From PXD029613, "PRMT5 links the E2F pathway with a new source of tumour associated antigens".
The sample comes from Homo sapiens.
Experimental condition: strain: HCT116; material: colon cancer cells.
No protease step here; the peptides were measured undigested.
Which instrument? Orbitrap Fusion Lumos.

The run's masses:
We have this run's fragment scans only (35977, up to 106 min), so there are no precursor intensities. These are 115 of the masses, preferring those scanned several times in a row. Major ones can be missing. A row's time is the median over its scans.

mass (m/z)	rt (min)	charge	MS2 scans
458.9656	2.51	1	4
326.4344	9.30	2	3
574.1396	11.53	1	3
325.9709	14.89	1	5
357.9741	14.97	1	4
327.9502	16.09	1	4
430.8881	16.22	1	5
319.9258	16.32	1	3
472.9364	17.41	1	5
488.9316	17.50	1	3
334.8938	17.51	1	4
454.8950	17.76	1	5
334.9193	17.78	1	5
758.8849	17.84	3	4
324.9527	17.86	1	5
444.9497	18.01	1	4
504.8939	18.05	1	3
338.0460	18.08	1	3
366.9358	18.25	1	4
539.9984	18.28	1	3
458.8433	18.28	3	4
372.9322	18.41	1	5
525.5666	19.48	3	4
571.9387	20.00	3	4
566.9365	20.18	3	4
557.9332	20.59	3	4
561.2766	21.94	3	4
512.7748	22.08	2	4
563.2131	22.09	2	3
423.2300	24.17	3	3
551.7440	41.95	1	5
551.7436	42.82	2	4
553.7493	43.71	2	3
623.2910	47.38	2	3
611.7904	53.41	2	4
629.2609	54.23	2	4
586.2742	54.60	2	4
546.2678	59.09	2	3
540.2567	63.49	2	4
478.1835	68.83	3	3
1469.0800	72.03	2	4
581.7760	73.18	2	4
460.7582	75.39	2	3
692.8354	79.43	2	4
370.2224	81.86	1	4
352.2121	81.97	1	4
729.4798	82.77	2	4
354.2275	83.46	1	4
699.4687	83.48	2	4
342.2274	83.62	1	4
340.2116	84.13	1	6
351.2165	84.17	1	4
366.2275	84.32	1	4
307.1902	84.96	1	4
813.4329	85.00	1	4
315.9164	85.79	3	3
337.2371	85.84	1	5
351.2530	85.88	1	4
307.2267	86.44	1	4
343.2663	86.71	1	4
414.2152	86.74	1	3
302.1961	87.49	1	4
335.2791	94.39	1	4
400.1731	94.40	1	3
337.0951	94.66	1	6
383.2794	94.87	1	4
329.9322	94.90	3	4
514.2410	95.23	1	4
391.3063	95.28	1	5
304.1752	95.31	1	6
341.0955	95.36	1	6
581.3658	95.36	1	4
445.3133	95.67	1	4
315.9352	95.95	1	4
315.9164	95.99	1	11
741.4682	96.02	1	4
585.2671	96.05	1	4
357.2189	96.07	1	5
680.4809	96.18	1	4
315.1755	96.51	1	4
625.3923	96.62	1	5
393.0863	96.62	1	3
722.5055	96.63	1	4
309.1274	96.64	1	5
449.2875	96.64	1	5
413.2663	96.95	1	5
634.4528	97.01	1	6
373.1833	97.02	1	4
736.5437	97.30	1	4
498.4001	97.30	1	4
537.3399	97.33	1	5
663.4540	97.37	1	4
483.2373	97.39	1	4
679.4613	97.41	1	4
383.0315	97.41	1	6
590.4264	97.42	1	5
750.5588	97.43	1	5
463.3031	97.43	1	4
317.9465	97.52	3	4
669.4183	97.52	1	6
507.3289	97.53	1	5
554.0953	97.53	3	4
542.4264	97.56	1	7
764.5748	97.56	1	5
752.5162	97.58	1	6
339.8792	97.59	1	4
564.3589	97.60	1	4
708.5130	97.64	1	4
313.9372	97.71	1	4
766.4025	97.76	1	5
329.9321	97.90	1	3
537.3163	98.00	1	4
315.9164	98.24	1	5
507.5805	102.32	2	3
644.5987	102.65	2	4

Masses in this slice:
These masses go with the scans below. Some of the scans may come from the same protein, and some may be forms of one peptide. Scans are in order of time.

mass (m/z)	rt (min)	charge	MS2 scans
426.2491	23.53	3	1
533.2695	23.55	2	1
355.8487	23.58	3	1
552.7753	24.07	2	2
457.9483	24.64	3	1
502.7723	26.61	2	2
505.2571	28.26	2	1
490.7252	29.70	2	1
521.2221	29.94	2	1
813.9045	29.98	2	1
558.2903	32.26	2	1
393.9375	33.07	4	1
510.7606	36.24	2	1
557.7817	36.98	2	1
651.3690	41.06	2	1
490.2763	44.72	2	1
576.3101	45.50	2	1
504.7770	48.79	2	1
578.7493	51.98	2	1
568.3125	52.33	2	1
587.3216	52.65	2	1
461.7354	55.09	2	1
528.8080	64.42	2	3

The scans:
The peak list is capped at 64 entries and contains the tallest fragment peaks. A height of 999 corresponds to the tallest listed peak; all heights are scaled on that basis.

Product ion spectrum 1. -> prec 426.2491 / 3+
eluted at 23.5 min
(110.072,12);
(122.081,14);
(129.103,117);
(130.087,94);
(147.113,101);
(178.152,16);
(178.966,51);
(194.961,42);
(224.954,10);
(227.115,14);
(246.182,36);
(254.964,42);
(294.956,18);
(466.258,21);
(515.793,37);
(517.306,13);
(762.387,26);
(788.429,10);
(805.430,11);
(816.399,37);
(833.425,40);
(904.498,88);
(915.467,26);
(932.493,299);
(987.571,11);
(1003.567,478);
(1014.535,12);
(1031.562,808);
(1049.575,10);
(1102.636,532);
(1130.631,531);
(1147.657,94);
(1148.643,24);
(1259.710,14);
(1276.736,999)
Peaks accounted for:
m/z 147.113: y1 +K
m/z 246.182: y2 +V
m/z 517.306: y10^2
m/z 762.387: b7
m/z 833.425: b8 +A
m/z 932.493: b9 +V
m/z 1031.562: b10 +V
m/z 1130.631: b11 +V
m/z 129.103: y1-18
m/z 130.087: y1-17
m/z 227.115: b2-17
m/z 816.399: b8-17
m/z 915.467: b9-17
m/z 1014.535: b10-17
m/z 805.430: a8
m/z 904.498: a9
m/z 1003.567: a10
m/z 1102.636: a11
m/z 1276.736: precursor
First choice: SRTSSSRAVVVK, 99%

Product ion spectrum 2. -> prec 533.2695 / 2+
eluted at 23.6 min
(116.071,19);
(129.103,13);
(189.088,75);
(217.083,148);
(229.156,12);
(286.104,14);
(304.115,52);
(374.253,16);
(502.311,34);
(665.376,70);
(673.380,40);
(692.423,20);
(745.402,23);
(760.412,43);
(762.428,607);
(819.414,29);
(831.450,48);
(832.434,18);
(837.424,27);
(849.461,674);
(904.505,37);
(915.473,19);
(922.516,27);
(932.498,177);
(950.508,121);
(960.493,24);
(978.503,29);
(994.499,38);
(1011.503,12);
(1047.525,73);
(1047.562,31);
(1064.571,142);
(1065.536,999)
Peaks accounted for:
m/z 374.253: y3 +RKA
m/z 502.311: y4 +Q
m/z 665.376: y5 +Y
m/z 762.428: y6 +P
m/z 849.461: y7 +S
m/z 978.503: y8 +E
m/z 217.083: b2 +SE
m/z 304.115: b3 +S
m/z 745.402: y6-17
m/z 831.450: y7-18
m/z 832.434: y7-17
m/z 960.493: y8-18
m/z 286.104: b3-18
m/z 189.088: a2
m/z 1065.536: precursor
m/z 673.380: internal PYQRK
First choice: SESPYQRKA, 99%

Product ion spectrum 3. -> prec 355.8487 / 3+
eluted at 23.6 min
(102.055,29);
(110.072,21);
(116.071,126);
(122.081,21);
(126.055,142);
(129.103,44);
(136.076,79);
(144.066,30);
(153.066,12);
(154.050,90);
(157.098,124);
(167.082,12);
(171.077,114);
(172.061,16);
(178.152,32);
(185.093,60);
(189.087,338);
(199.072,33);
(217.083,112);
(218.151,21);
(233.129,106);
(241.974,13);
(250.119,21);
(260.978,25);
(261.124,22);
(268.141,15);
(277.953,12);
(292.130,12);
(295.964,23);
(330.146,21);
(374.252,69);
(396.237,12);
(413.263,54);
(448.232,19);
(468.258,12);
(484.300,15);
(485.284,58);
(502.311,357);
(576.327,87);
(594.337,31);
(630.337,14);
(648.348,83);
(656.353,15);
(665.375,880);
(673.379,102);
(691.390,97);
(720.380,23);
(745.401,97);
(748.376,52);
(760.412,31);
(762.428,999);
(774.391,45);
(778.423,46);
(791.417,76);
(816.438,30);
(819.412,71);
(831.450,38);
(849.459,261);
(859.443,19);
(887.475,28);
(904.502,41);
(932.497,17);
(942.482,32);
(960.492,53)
Same neutral mass as scan 2, at another charge and at about the same time. The peaks in common include scan 2's b2, y3, y4, y5, y6 and y7.
Peaks accounted for:
m/z 218.151: y2 +KA
m/z 374.252: y3 +R
m/z 502.311: y4 +Q
m/z 665.375: y5 +Y
m/z 762.428: y6 +P
m/z 849.459: y7 +S
m/z 217.083: b2 +SE
m/z 484.300: y4-18
m/z 485.284: y4-17
m/z 648.348: y5-17
m/z 745.401: y6-17
m/z 831.450: y7-18
m/z 960.492: y8-18
m/z 199.072: b2-18
m/z 189.087: a2
m/z 157.098: internal SP-28
m/z 167.082: internal SP-18
m/z 185.093: internal SP
m/z 233.129: internal PY-28
m/z 261.124: internal PY
m/z 292.130: internal YQ
m/z 413.263: internal QRK
m/z 448.232: internal YQR
m/z 576.327: internal YQRK
m/z 673.379: internal PYQRK
m/z 102.055: imm E
m/z 136.076: imm Y
First choice: SESPYQRKA, 99%

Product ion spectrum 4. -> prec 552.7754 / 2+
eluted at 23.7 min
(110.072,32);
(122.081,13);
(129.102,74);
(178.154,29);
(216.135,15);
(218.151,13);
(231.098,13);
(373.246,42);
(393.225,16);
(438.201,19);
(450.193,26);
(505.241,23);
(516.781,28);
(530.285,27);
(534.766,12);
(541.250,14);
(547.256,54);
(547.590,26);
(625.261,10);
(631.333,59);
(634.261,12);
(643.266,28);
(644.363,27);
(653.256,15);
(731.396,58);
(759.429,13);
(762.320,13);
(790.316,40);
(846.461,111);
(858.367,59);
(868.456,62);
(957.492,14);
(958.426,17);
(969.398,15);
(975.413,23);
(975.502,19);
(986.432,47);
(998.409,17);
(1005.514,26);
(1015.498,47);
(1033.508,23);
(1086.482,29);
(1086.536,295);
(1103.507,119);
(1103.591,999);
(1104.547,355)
Peaks accounted for:
m/z 393.225: y3 +FRA
m/z 530.285: y4 +H
m/z 631.333: y5 +T
m/z 759.429: y6 +K
m/z 846.461: y7 +S
m/z 975.502: y8 +E
m/z 1015.498: b8
m/z 957.492: y8-18
m/z 231.098: a2
m/z 1104.547: precursor
m/z 110.072: imm H
First choice: EESKTHFRA, 90%

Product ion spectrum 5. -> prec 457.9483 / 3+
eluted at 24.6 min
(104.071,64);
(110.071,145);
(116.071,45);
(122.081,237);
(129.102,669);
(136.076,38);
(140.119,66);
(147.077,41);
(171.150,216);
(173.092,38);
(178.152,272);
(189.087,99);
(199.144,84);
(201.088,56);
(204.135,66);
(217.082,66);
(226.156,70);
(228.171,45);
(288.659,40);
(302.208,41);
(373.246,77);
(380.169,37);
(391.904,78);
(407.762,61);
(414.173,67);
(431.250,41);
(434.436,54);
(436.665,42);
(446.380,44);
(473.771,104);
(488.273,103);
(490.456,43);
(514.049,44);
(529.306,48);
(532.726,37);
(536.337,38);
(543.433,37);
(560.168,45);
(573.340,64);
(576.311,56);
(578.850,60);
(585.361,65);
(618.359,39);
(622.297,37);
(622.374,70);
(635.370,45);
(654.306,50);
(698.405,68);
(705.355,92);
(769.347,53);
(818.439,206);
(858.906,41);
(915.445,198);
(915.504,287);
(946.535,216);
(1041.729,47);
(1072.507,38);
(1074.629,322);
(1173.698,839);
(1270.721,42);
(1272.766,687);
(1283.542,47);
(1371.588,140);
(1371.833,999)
Peaks accounted for:
m/z 204.135: y2 +GK
m/z 576.311: y5 +TRD
m/z 288.659: y5^2
m/z 705.355: y6 +E
m/z 818.439: y7 +I
m/z 946.535: y8 +K
m/z 473.771: y8^2
m/z 1074.629: y9 +K
m/z 1173.698: y10 +V
m/z 391.904: y10^3
m/z 1272.766: y11 +V
m/z 199.144: b2 +VV
m/z 129.102: y1-18
m/z 529.306: y9-17^2
m/z 171.150: a2
m/z 1371.833: precursor
First choice: VVVKKIETRDGK, 99%

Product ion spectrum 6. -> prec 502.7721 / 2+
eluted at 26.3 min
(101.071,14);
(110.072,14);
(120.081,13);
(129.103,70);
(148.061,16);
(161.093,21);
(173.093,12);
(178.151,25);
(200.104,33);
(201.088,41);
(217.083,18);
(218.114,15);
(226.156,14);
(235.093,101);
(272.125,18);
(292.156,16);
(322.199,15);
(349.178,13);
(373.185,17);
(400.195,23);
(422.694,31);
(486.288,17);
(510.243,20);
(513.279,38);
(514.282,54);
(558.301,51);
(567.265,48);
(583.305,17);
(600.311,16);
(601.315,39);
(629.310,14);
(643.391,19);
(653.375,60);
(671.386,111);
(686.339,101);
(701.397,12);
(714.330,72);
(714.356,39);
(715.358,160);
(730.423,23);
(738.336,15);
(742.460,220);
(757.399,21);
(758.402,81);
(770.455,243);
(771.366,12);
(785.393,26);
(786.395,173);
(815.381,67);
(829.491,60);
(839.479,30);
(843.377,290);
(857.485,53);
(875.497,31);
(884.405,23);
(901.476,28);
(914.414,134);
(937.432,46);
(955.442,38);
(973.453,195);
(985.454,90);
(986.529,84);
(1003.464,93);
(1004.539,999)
Peaks accounted for:
m/z 148.061: y1 +E
m/z 235.093: y2 +S
m/z 373.185: b3 +TRD
m/z 558.301: b5 +GK
m/z 671.386: b6 +L
m/z 770.455: b7 +V
m/z 857.485: b8 +S
m/z 217.083: y2-18
m/z 653.375: b6-18
m/z 839.479: b8-18
m/z 643.391: a6
m/z 742.460: a7
m/z 829.491: a8
m/z 1004.539: precursor
First choice: TRDGKLVSE, 95%

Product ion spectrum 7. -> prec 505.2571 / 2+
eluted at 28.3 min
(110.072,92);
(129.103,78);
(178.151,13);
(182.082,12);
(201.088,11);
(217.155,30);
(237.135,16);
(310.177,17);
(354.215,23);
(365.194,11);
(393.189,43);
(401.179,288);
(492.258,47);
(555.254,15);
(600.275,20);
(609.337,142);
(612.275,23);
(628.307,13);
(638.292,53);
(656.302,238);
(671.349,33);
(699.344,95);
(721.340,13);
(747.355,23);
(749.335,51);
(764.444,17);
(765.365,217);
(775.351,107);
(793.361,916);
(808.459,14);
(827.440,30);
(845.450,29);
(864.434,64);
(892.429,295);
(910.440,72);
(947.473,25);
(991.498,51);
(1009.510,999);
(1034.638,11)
Peaks accounted for: no assignments
First choice: unassigned

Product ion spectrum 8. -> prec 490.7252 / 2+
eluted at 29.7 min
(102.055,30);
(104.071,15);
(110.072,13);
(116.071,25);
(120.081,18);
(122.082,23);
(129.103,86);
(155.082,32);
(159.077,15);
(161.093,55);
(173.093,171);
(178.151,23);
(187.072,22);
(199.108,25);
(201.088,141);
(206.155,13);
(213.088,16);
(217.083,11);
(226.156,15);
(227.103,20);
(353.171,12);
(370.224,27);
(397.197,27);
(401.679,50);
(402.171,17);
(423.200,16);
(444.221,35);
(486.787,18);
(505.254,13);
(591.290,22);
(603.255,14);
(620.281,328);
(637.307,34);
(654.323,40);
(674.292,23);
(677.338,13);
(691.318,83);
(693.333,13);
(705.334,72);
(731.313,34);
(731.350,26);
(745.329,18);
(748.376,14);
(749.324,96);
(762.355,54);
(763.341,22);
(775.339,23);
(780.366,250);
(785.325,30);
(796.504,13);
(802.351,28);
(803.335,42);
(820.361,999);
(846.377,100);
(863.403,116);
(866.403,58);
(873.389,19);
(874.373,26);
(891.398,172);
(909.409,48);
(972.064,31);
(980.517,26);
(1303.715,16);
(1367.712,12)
Peaks accounted for:
m/z 161.093: y2 +AA
m/z 693.333: y6
m/z 780.366: y7 +S
m/z 909.409: y8 +E
m/z 201.088: b2 +AE
m/z 444.221: b4 +SR
m/z 591.290: b5 +F
m/z 705.334: b6 +N
m/z 353.171: b6^2
m/z 820.361: b7 +D
m/z 891.398: b8 +A
m/z 762.355: y7-18
m/z 763.341: y7-17
m/z 802.351: b7-18
m/z 803.335: b7-17
m/z 401.679: b7-18^2
m/z 402.171: b7-17^2
m/z 873.389: b8-18
m/z 874.373: b8-17
m/z 173.093: a2
m/z 677.338: a6
m/z 863.403: a8
m/z 159.077: internal DA-28
m/z 187.072: internal DA
m/z 217.083: internal ES
m/z 505.254: internal SRFN
m/z 102.055: imm E
m/z 120.081: imm F
First choice: AESRFNDAA, 99%

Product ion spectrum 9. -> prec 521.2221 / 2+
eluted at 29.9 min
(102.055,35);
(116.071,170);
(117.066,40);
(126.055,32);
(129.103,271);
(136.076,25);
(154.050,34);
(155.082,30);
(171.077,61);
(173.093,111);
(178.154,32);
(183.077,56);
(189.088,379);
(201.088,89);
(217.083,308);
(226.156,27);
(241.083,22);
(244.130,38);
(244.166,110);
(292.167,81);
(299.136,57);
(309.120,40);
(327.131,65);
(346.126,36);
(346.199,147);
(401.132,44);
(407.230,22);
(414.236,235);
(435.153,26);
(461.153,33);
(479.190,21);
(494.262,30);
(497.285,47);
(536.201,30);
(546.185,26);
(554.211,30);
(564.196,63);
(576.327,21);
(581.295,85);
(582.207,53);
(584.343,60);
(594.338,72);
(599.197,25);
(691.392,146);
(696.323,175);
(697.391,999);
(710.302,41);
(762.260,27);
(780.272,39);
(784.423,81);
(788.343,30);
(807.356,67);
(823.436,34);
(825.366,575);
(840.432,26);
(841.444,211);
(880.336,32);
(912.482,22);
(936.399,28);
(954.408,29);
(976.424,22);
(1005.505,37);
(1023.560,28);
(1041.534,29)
Peaks accounted for:
m/z 116.071: y1 +P
m/z 244.166: y2 +K
m/z 407.230: y3 +Y
m/z 494.262: y4 +S
m/z 581.295: y5 +S
m/z 696.323: y6 +D
m/z 825.366: y7 +E
m/z 954.408: y8 +E
m/z 217.083: b2 +SE
m/z 346.126: b3 +E
m/z 461.153: b4 +D
m/z 226.156: y2-18
m/z 807.356: y7-18
m/z 936.399: y8-18
m/z 780.272: b7-18
m/z 189.088: a2
m/z 102.055: imm E
m/z 136.076: imm Y
First choice: SEEDSSYKP, 99%

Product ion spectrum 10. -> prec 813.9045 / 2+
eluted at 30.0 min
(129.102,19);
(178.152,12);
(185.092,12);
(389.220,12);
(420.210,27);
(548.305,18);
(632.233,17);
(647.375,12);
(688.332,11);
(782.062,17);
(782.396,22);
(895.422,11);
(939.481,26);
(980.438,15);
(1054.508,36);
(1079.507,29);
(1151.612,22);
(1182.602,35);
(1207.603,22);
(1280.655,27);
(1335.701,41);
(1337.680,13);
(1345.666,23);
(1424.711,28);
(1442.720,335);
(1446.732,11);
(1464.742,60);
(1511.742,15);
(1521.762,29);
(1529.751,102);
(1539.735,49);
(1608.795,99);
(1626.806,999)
Peaks accounted for:
m/z 420.210: y4
m/z 548.305: y5 +K
m/z 647.375: y6 +V
m/z 939.481: y8 +YE
m/z 1054.508: y9 +D
m/z 1182.602: y10 +K
m/z 1345.666: y11 +Y
m/z 1442.720: y12 +P
m/z 1529.751: y13 +S
m/z 185.092: b2 +PS
m/z 688.332: b6
m/z 980.438: b8 +YE
m/z 1079.507: b9 +V
m/z 1207.603: b10 +K
m/z 1335.701: b11 +K
m/z 1464.742: b12 +E
m/z 1521.762: b13 +G
m/z 1424.711: y12-18
m/z 1511.742: y13-18
m/z 1446.732: b12-18
m/z 1626.806: precursor
m/z 389.220: internal PYK
First choice: PSPYKDYEVKKEGS, 99%

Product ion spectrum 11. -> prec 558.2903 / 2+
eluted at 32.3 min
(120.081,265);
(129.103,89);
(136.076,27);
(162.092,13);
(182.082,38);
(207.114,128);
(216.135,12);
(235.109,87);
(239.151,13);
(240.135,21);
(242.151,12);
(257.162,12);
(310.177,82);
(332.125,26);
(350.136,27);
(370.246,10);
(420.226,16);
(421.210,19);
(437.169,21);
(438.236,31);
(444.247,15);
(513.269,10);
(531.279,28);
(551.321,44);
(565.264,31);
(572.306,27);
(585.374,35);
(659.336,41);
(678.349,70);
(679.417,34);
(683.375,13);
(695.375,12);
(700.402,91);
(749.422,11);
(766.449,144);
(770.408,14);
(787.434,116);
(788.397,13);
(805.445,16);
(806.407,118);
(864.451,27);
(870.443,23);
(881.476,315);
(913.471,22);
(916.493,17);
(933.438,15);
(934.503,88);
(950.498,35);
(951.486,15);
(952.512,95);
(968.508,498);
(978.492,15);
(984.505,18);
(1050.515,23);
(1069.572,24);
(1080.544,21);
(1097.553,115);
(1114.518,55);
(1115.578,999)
Peaks accounted for:
m/z 182.082: y1 +Y
m/z 310.177: y2 +K
m/z 438.236: y3 +Q
m/z 551.321: y4 +I
m/z 679.417: y5 +K
m/z 766.449: y6 +S
m/z 881.476: y7 +D
m/z 968.508: y8 +S
m/z 235.109: b2 +FS
m/z 350.136: b3 +D
m/z 437.169: b4 +S
m/z 565.264: b5 +K
m/z 678.349: b6 +I
m/z 806.407: b7 +Q
m/z 934.503: b8 +K
m/z 420.226: y3-18
m/z 421.210: y3-17
m/z 749.422: y6-17
m/z 864.451: y7-17
m/z 950.498: y8-18
m/z 951.486: y8-17
m/z 332.125: b3-18
m/z 788.397: b7-18
m/z 916.493: b8-18
m/z 207.114: a2
m/z 1115.578: precursor
m/z 216.135: internal SK
m/z 242.151: internal IQ
m/z 257.162: internal QK
m/z 370.246: internal KIQ
m/z 444.247: internal DSKI
m/z 120.081: imm F
m/z 136.076: imm Y
First choice: FSDSKIQKY, 99%

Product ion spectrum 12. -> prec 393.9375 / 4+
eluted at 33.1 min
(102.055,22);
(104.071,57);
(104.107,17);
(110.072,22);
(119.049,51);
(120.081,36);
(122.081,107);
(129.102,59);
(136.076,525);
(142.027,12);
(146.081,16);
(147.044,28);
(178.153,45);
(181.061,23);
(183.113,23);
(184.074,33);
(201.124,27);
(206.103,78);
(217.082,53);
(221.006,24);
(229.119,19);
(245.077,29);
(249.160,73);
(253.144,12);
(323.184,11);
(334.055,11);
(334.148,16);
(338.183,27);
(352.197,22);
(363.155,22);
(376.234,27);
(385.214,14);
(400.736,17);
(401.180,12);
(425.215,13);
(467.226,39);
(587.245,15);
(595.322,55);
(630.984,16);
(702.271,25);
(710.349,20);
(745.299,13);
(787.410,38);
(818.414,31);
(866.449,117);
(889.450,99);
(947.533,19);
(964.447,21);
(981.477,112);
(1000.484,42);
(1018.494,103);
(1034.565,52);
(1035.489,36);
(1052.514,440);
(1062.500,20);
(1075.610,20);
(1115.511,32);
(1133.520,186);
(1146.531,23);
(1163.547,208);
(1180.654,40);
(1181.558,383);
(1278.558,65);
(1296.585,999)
Peaks accounted for:
m/z 338.183: y2 +RY
m/z 467.226: y3 +E
m/z 595.322: y4 +K
m/z 710.349: y5 +D
m/z 866.449: y6 +R
m/z 981.477: y7 +D
m/z 1052.514: y8 +A
m/z 1181.558: y9 +E
m/z 1296.585: y10 +D
m/z 425.215: y6-17^2
m/z 964.447: y7-17
m/z 1035.489: y8-17
m/z 1163.547: y9-18
m/z 249.160: a2
m/z 201.124: internal LD-28
m/z 217.082: internal DE-28
m/z 229.119: internal LD
m/z 245.077: internal DE
m/z 102.055: imm E
m/z 136.076: imm Y
First choice: YLDEADRDKERY, 99%

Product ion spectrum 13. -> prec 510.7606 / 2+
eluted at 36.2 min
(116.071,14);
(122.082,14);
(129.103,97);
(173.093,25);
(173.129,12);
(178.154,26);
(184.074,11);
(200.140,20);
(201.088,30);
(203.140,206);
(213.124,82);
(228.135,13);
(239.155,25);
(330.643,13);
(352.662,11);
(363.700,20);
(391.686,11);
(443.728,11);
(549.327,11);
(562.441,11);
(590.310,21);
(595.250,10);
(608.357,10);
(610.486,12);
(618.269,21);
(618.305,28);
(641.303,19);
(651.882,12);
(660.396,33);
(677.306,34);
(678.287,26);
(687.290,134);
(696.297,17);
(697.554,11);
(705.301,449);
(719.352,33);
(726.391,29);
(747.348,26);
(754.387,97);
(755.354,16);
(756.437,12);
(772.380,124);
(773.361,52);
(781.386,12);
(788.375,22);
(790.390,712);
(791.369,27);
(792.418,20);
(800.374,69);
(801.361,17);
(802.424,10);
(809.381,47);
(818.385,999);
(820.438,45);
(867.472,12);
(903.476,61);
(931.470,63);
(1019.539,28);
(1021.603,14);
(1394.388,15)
Peaks accounted for:
m/z 203.140: y2 +LA
m/z 820.438: y7
m/z 201.088: b2 +AE
m/z 618.269: b5 +M(ox)RN
m/z 705.301: b6 +S
m/z 818.385: b7 +I
m/z 931.470: b8 +L
m/z 756.437: y7-64
m/z 802.424: y7-18
m/z 641.303: b6-64
m/z 687.290: b6-18
m/z 754.387: b7-64
m/z 800.374: b7-18
m/z 801.361: b7-17
m/z 867.472: b8-64
m/z 173.093: a2
m/z 677.306: a6
m/z 790.390: a7
m/z 903.476: a8
First choice: AEM(ox)RNSILA, 99%

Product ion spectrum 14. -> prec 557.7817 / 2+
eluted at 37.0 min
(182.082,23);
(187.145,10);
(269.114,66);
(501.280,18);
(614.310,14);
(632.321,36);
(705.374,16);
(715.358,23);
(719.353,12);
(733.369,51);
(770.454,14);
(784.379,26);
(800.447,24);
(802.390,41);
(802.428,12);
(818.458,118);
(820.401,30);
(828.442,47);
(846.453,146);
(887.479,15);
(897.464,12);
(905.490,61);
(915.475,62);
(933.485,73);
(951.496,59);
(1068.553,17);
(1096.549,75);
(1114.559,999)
Peaks accounted for:
m/z 182.082: y1 +Y
m/z 269.114: y2 +S
m/z 501.280: b4
m/z 632.321: b5 +M
m/z 733.369: b6 +T
m/z 846.453: b7 +L
m/z 933.485: b8 +S
m/z 614.310: b5-18
m/z 715.358: b6-18
m/z 828.442: b7-18
m/z 915.475: b8-18
m/z 705.374: a6
m/z 818.458: a7
m/z 905.490: a8
m/z 1114.559: precursor
First choice: RSEKMTLSY, 99%

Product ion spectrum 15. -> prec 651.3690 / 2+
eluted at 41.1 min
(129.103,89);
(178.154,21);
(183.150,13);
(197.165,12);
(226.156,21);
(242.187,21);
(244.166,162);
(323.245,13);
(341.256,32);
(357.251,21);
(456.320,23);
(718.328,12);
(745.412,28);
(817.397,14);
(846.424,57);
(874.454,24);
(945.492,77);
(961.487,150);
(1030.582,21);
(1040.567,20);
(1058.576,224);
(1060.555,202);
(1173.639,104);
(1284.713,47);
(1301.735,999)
Peaks accounted for:
m/z 244.166: y2 +PK
m/z 357.251: y3 +L
m/z 456.320: y4 +V
m/z 745.412: y7 +SSD
m/z 874.454: y8 +E
m/z 961.487: y9 +S
m/z 1060.555: y10 +V
m/z 1173.639: y11 +L
m/z 242.187: b2 +KL
m/z 341.256: b3 +V
m/z 846.424: b8
m/z 945.492: b9 +V
m/z 1058.576: b10 +L
m/z 129.103: y1-18
m/z 226.156: y2-18
m/z 323.245: b3-18
m/z 1040.567: b10-18
m/z 1030.582: a10
m/z 1301.735: precursor
First choice: KLVSESSDVLPK, 99%

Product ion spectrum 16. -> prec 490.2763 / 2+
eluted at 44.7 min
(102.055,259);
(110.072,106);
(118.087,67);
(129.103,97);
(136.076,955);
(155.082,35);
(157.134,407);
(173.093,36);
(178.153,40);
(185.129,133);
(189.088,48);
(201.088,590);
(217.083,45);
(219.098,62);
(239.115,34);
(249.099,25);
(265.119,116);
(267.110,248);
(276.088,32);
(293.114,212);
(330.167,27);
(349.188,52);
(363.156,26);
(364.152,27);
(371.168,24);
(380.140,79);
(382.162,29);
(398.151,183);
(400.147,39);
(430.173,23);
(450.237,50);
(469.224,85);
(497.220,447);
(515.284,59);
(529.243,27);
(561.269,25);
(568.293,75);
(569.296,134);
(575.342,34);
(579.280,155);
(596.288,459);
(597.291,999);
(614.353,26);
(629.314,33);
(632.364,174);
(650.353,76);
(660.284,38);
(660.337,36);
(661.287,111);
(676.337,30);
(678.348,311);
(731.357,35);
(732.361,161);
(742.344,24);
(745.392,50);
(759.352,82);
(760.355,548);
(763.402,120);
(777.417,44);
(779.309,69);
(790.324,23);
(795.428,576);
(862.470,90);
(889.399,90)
Peaks accounted for:
m/z 118.087: y1 +V
m/z 575.342: y5
m/z 632.364: y6 +G
m/z 795.428: y7 +Y
m/z 185.129: b2 +AL
m/z 763.402: b7
m/z 862.470: b8 +V
m/z 614.353: y6-18
m/z 777.417: y7-18
m/z 745.392: b7-18
m/z 157.134: a2
m/z 330.167: internal TEV
m/z 349.188: internal YGK
m/z 450.237: internal YGKT
m/z 102.055: imm E
m/z 136.076: imm Y
First choice: ALYGKTEVV, 99%

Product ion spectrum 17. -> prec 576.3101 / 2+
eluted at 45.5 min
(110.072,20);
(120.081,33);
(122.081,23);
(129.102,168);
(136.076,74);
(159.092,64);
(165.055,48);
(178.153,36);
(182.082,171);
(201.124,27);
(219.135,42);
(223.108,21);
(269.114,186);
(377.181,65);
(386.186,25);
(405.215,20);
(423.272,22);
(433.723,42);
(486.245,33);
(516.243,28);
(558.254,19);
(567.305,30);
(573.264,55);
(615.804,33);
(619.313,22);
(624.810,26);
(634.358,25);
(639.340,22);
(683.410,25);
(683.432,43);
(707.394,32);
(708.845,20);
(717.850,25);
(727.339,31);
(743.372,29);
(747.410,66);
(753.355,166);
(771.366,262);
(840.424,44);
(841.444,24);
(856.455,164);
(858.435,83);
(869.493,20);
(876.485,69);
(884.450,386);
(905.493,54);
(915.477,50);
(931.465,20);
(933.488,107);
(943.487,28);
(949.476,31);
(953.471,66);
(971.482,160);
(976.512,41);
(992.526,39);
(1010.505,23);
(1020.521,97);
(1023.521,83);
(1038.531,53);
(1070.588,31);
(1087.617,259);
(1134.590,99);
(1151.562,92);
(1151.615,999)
Peaks accounted for:
m/z 219.135: y2 +SL
m/z 405.215: y3 +W
m/z 634.358: y5 +TK
m/z 876.485: y7 +LE
m/z 1023.521: y8 +M(ox)
m/z 619.313: b5
m/z 747.410: b6 +K
m/z 933.488: b7 +W
m/z 1020.521: b8 +S
m/z 201.124: y2-18
m/z 683.410: b6-64
m/z 869.493: b7-64
m/z 915.477: b7-18
m/z 905.493: a7
m/z 992.526: a8
m/z 567.305: precursor-18^2
m/z 1151.615: precursor
m/z 159.092: imm W
First choice: KM(ox)LETKWSL, 90%
Probable co-eluting peptide: RTEEGPTLSY, 2+, precursor 576.78. Ions: y1 182.082, y2 269.114, b4 516.243, b5 573.264, b7 771.366, b8 884.450, b9 971.482

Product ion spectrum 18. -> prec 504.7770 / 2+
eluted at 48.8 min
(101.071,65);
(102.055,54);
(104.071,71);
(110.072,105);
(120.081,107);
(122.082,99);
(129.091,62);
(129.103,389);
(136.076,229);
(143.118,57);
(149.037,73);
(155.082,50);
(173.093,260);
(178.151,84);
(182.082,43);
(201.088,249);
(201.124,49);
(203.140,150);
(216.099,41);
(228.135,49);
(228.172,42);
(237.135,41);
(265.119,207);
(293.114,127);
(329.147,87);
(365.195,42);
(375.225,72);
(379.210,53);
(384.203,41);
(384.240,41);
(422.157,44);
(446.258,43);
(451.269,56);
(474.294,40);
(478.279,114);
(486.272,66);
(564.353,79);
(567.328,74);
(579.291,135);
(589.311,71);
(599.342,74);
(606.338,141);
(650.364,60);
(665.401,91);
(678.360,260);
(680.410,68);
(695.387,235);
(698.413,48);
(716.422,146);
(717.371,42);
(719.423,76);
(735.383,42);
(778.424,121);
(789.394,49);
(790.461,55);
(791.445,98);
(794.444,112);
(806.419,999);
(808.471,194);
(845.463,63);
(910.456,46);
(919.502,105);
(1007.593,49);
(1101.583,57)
Peaks accounted for:
m/z 203.140: y2 +LA
m/z 567.328: y5 +HVQ
m/z 680.410: y6 +L
m/z 808.471: y7 +Q
m/z 201.088: b2 +AE
m/z 329.147: b3 +Q
m/z 579.291: b5 +LH
m/z 678.360: b6 +V
m/z 806.419: b7 +Q
m/z 919.502: b8 +L
m/z 791.445: y7-17
m/z 789.394: b7-17
m/z 173.093: a2
m/z 650.364: a6
m/z 778.424: a7
m/z 228.135: internal VQ
m/z 237.135: internal HV
m/z 365.195: internal HVQ
m/z 379.210: internal QLH
m/z 478.279: internal QLHV
m/z 101.071: imm Q
m/z 102.055: imm E
m/z 110.072: imm H
First choice: AEQLHVQLA, 99%

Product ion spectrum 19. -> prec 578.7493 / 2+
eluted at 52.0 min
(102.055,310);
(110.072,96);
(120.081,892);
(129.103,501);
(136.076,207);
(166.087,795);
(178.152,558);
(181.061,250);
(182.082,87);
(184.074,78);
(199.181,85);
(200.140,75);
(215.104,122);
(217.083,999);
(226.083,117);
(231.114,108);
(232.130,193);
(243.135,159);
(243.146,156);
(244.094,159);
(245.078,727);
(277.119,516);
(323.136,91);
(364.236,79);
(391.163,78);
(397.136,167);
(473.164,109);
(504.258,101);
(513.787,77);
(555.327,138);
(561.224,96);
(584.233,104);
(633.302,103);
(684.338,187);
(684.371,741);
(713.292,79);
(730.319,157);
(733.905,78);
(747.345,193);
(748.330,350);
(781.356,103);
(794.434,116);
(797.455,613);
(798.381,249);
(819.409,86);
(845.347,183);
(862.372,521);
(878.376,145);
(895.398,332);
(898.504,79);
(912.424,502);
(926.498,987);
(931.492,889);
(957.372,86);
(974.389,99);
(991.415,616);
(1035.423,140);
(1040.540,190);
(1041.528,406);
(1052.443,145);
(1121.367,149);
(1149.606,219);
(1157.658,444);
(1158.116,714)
Peaks accounted for:
m/z 166.087: y1 +F
m/z 684.338: y5
m/z 798.381: y6 +N
m/z 912.424: y7 +N
m/z 245.078: b2 +DE
m/z 473.164: b4 +NN
m/z 748.330: b6 +KF
m/z 862.372: b7 +N
m/z 991.415: b8 +E
m/z 277.119: y2-18
m/z 391.163: y3-18
m/z 781.356: y6-17
m/z 895.398: y7-17
m/z 584.233: b5-17
m/z 730.319: b6-18
m/z 845.347: b7-17
m/z 974.389: b8-17
m/z 217.083: a2
m/z 226.083: internal EN-18
m/z 243.146: internal NK
m/z 244.094: internal EN
m/z 504.258: internal NNKF
m/z 102.055: imm E
m/z 120.081: imm F
First choice: DENNKFNEF, 99%

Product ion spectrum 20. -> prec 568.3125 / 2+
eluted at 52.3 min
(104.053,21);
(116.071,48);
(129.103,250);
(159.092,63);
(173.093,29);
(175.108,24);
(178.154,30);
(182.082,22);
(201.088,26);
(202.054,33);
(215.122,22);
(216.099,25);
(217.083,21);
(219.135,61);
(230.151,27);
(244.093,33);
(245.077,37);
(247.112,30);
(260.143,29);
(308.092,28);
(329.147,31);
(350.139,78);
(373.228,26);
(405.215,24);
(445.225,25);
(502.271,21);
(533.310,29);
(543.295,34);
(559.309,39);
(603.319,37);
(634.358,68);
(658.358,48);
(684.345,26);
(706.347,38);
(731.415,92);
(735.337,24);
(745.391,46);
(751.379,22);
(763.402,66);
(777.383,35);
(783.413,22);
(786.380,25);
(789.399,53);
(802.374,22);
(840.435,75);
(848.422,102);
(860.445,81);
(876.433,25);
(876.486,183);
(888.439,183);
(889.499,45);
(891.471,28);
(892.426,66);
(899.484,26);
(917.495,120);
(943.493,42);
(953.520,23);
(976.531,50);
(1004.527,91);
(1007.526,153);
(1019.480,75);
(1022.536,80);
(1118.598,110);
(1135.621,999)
Compared with scan 17, this peptide measures about 16.00 Da lighter. Shared peaks include scan 17's y2, y3, y5 and y7. Moved by the same mass: that scan's b5 to 603.319, b6 to 731.415, b7 to 917.495, b8 to 1004.527, y8 to 1007.526.
Peaks accounted for:
m/z 219.135: y2 +SL
m/z 405.215: y3 +W
m/z 533.310: y4 +K
m/z 634.358: y5 +T
m/z 763.402: y6 +E
m/z 876.486: y7 +L
m/z 1007.526: y8 +M
m/z 260.143: b2 +KM
m/z 373.228: b3 +L
m/z 502.271: b4 +E
m/z 603.319: b5 +T
m/z 731.415: b6 +K
m/z 917.495: b7 +W
m/z 1004.527: b8 +S
m/z 745.391: y6-18
m/z 899.484: b7-18
m/z 889.499: a7
m/z 976.531: a8
m/z 559.309: precursor-18^2
m/z 1135.621: precursor
m/z 104.053: imm M
m/z 159.092: imm W
First choice: KMLETKWSL, 99%
Probable co-eluting peptide: RLDNGQVGLY, 2+, precursor 567.80. Ions: y1 182.082, b6 684.345, b7 783.413, b8 840.435, b9 953.520

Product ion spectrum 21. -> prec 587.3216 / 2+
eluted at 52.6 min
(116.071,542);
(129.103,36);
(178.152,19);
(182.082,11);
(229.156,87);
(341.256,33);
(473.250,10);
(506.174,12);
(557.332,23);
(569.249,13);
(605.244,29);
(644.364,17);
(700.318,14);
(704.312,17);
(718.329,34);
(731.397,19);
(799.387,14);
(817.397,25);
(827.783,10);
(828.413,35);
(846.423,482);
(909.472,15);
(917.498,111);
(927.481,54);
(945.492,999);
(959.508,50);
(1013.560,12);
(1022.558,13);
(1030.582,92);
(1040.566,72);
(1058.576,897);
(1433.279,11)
Relative to scan 15, the neutral mass is about 128.09 Da lighter. The peaks in common include that scan's b3, b8, b9 and b10. Shifted by that mass: that scan's y2 to 116.071 (y1 here), y3 to 229.156 (y2 here).
Peaks accounted for:
m/z 116.071: y1 +P
m/z 229.156: y2 +L
m/z 341.256: b3 +KLV
m/z 557.332: b5 +SE
m/z 644.364: b6 +S
m/z 731.397: b7 +S
m/z 846.423: b8 +D
m/z 945.492: b9 +V
m/z 473.250: b9^2
m/z 1058.576: b10 +L
m/z 828.413: b8-18
m/z 927.481: b9-18
m/z 1040.566: b10-18
m/z 917.498: a9
m/z 1030.582: a10
First choice: KLVSESSDVLP, 99%

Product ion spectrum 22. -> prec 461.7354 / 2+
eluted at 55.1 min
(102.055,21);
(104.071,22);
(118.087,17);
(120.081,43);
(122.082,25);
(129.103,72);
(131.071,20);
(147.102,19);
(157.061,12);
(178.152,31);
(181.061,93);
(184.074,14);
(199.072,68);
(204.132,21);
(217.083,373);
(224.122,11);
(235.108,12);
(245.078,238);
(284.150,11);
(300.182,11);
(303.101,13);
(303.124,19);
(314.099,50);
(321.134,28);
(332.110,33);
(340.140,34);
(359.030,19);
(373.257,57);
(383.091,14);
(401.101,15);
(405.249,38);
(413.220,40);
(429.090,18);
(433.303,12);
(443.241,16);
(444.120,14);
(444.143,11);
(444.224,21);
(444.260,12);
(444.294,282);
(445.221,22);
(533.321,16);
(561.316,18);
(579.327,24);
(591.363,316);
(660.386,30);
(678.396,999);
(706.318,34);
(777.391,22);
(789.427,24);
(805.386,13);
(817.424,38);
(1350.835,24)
Peaks accounted for:
m/z 118.087: y1 +V
m/z 373.257: y3 +RV
m/z 444.294: y4 +A
m/z 591.363: y5 +F
m/z 678.396: y6 +S
m/z 245.078: b2 +DE
m/z 332.110: b3 +S
m/z 706.318: b6 +FAR
m/z 805.386: b7 +V
m/z 660.386: y6-18
m/z 789.427: y7-18
m/z 314.099: b3-18
m/z 217.083: a2
m/z 777.391: a7
m/z 235.108: internal SF
m/z 102.055: imm E
m/z 120.081: imm F
First choice: DESFARVV, 99%

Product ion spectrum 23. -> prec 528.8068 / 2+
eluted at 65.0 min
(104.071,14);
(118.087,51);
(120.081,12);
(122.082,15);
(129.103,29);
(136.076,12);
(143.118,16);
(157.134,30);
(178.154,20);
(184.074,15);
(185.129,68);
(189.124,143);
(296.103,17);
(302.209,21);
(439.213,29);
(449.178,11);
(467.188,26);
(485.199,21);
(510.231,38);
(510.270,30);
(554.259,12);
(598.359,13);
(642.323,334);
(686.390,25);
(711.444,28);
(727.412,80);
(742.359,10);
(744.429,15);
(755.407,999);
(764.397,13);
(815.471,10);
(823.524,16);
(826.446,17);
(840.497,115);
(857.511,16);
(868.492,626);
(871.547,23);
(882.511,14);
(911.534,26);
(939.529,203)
Peaks accounted for:
m/z 118.087: y1 +V
m/z 189.124: y2 +A
m/z 302.209: y3 +L
m/z 642.323: b5
m/z 755.407: b6 +I
m/z 868.492: b7 +L
m/z 939.529: b8 +A
m/z 727.412: a6
m/z 840.497: a7
m/z 911.534: a8
m/z 157.134: internal LA-28
m/z 185.129: internal LA
First choice: REQDLILAV, 98%

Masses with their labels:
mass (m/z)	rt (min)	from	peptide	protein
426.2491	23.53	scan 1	SRTSSSRAVVVK	KRT8 (or a close relative)
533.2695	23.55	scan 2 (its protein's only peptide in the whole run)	SESPYQRKA	IPO4 (rests on one peptide)
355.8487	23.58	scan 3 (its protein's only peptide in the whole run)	SESPYQRKA	IPO4 (rests on one peptide)
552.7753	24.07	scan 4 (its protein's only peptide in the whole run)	EESKTHFRA	SDF4 (rests on one peptide)
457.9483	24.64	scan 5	VVVKKIETRDGK	KRT8 (or a close relative)
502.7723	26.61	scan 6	TRDGKLVSE	KRT8 (or a close relative)
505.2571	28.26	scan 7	no label	-
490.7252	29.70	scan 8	AESRFNDAA	IFT122
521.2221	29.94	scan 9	SEEDSSYKP	NIPBL
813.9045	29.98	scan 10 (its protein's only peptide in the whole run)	PSPYKDYEVKKEGS	GPRC5A (rests on one peptide)
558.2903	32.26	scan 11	FSDSKIQKY	NIPBL
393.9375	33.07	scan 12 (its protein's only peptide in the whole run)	YLDEADRDKERY	HMG20A (rests on one peptide)
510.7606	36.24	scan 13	AEM(ox)RNSILA	PDCD5
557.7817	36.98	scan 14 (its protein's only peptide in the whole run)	RSEKMTLSY	AMMECR1 (rests on one peptide)
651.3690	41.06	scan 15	KLVSESSDVLPK	KRT8 (or a close relative)
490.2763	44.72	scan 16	ALYGKTEVV	CASKIN2
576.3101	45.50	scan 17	KM(ox)LETKWSL	KRT8 (or a close relative)
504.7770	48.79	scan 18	AEQLHVQLA	ODF2
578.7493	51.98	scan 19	DENNKFNEF	FNIP1
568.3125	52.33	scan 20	KMLETKWSL	KRT8 (or a close relative)
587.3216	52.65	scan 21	KLVSESSDVLP	KRT8 (or a close relative)
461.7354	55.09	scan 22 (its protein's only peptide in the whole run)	DESFARVV	PTK7 (rests on one peptide)
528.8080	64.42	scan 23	REQDLILAV	CASKIN2

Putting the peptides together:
- Scans 1, 5, 6, 15, 17, 20 and 21: 6 peptides of Keratin, type II cytoskeletal 8 (KRT8, P05787). These scans cover residues 117-125 and 453-483 of its 483 residues.
- Scans 9 and 11: 2 peptides of Nipped-B-like protein (NIPBL, Q6KC79). These scans cover residues 1958-1966 and 2559-2567 of its 2804 residues.
- Scans 16 and 23: 2 peptides of Caskin-2 (CASKIN2, Q8WXE0). These scans cover residues 3-11 and 229-237 of its 1202 residues.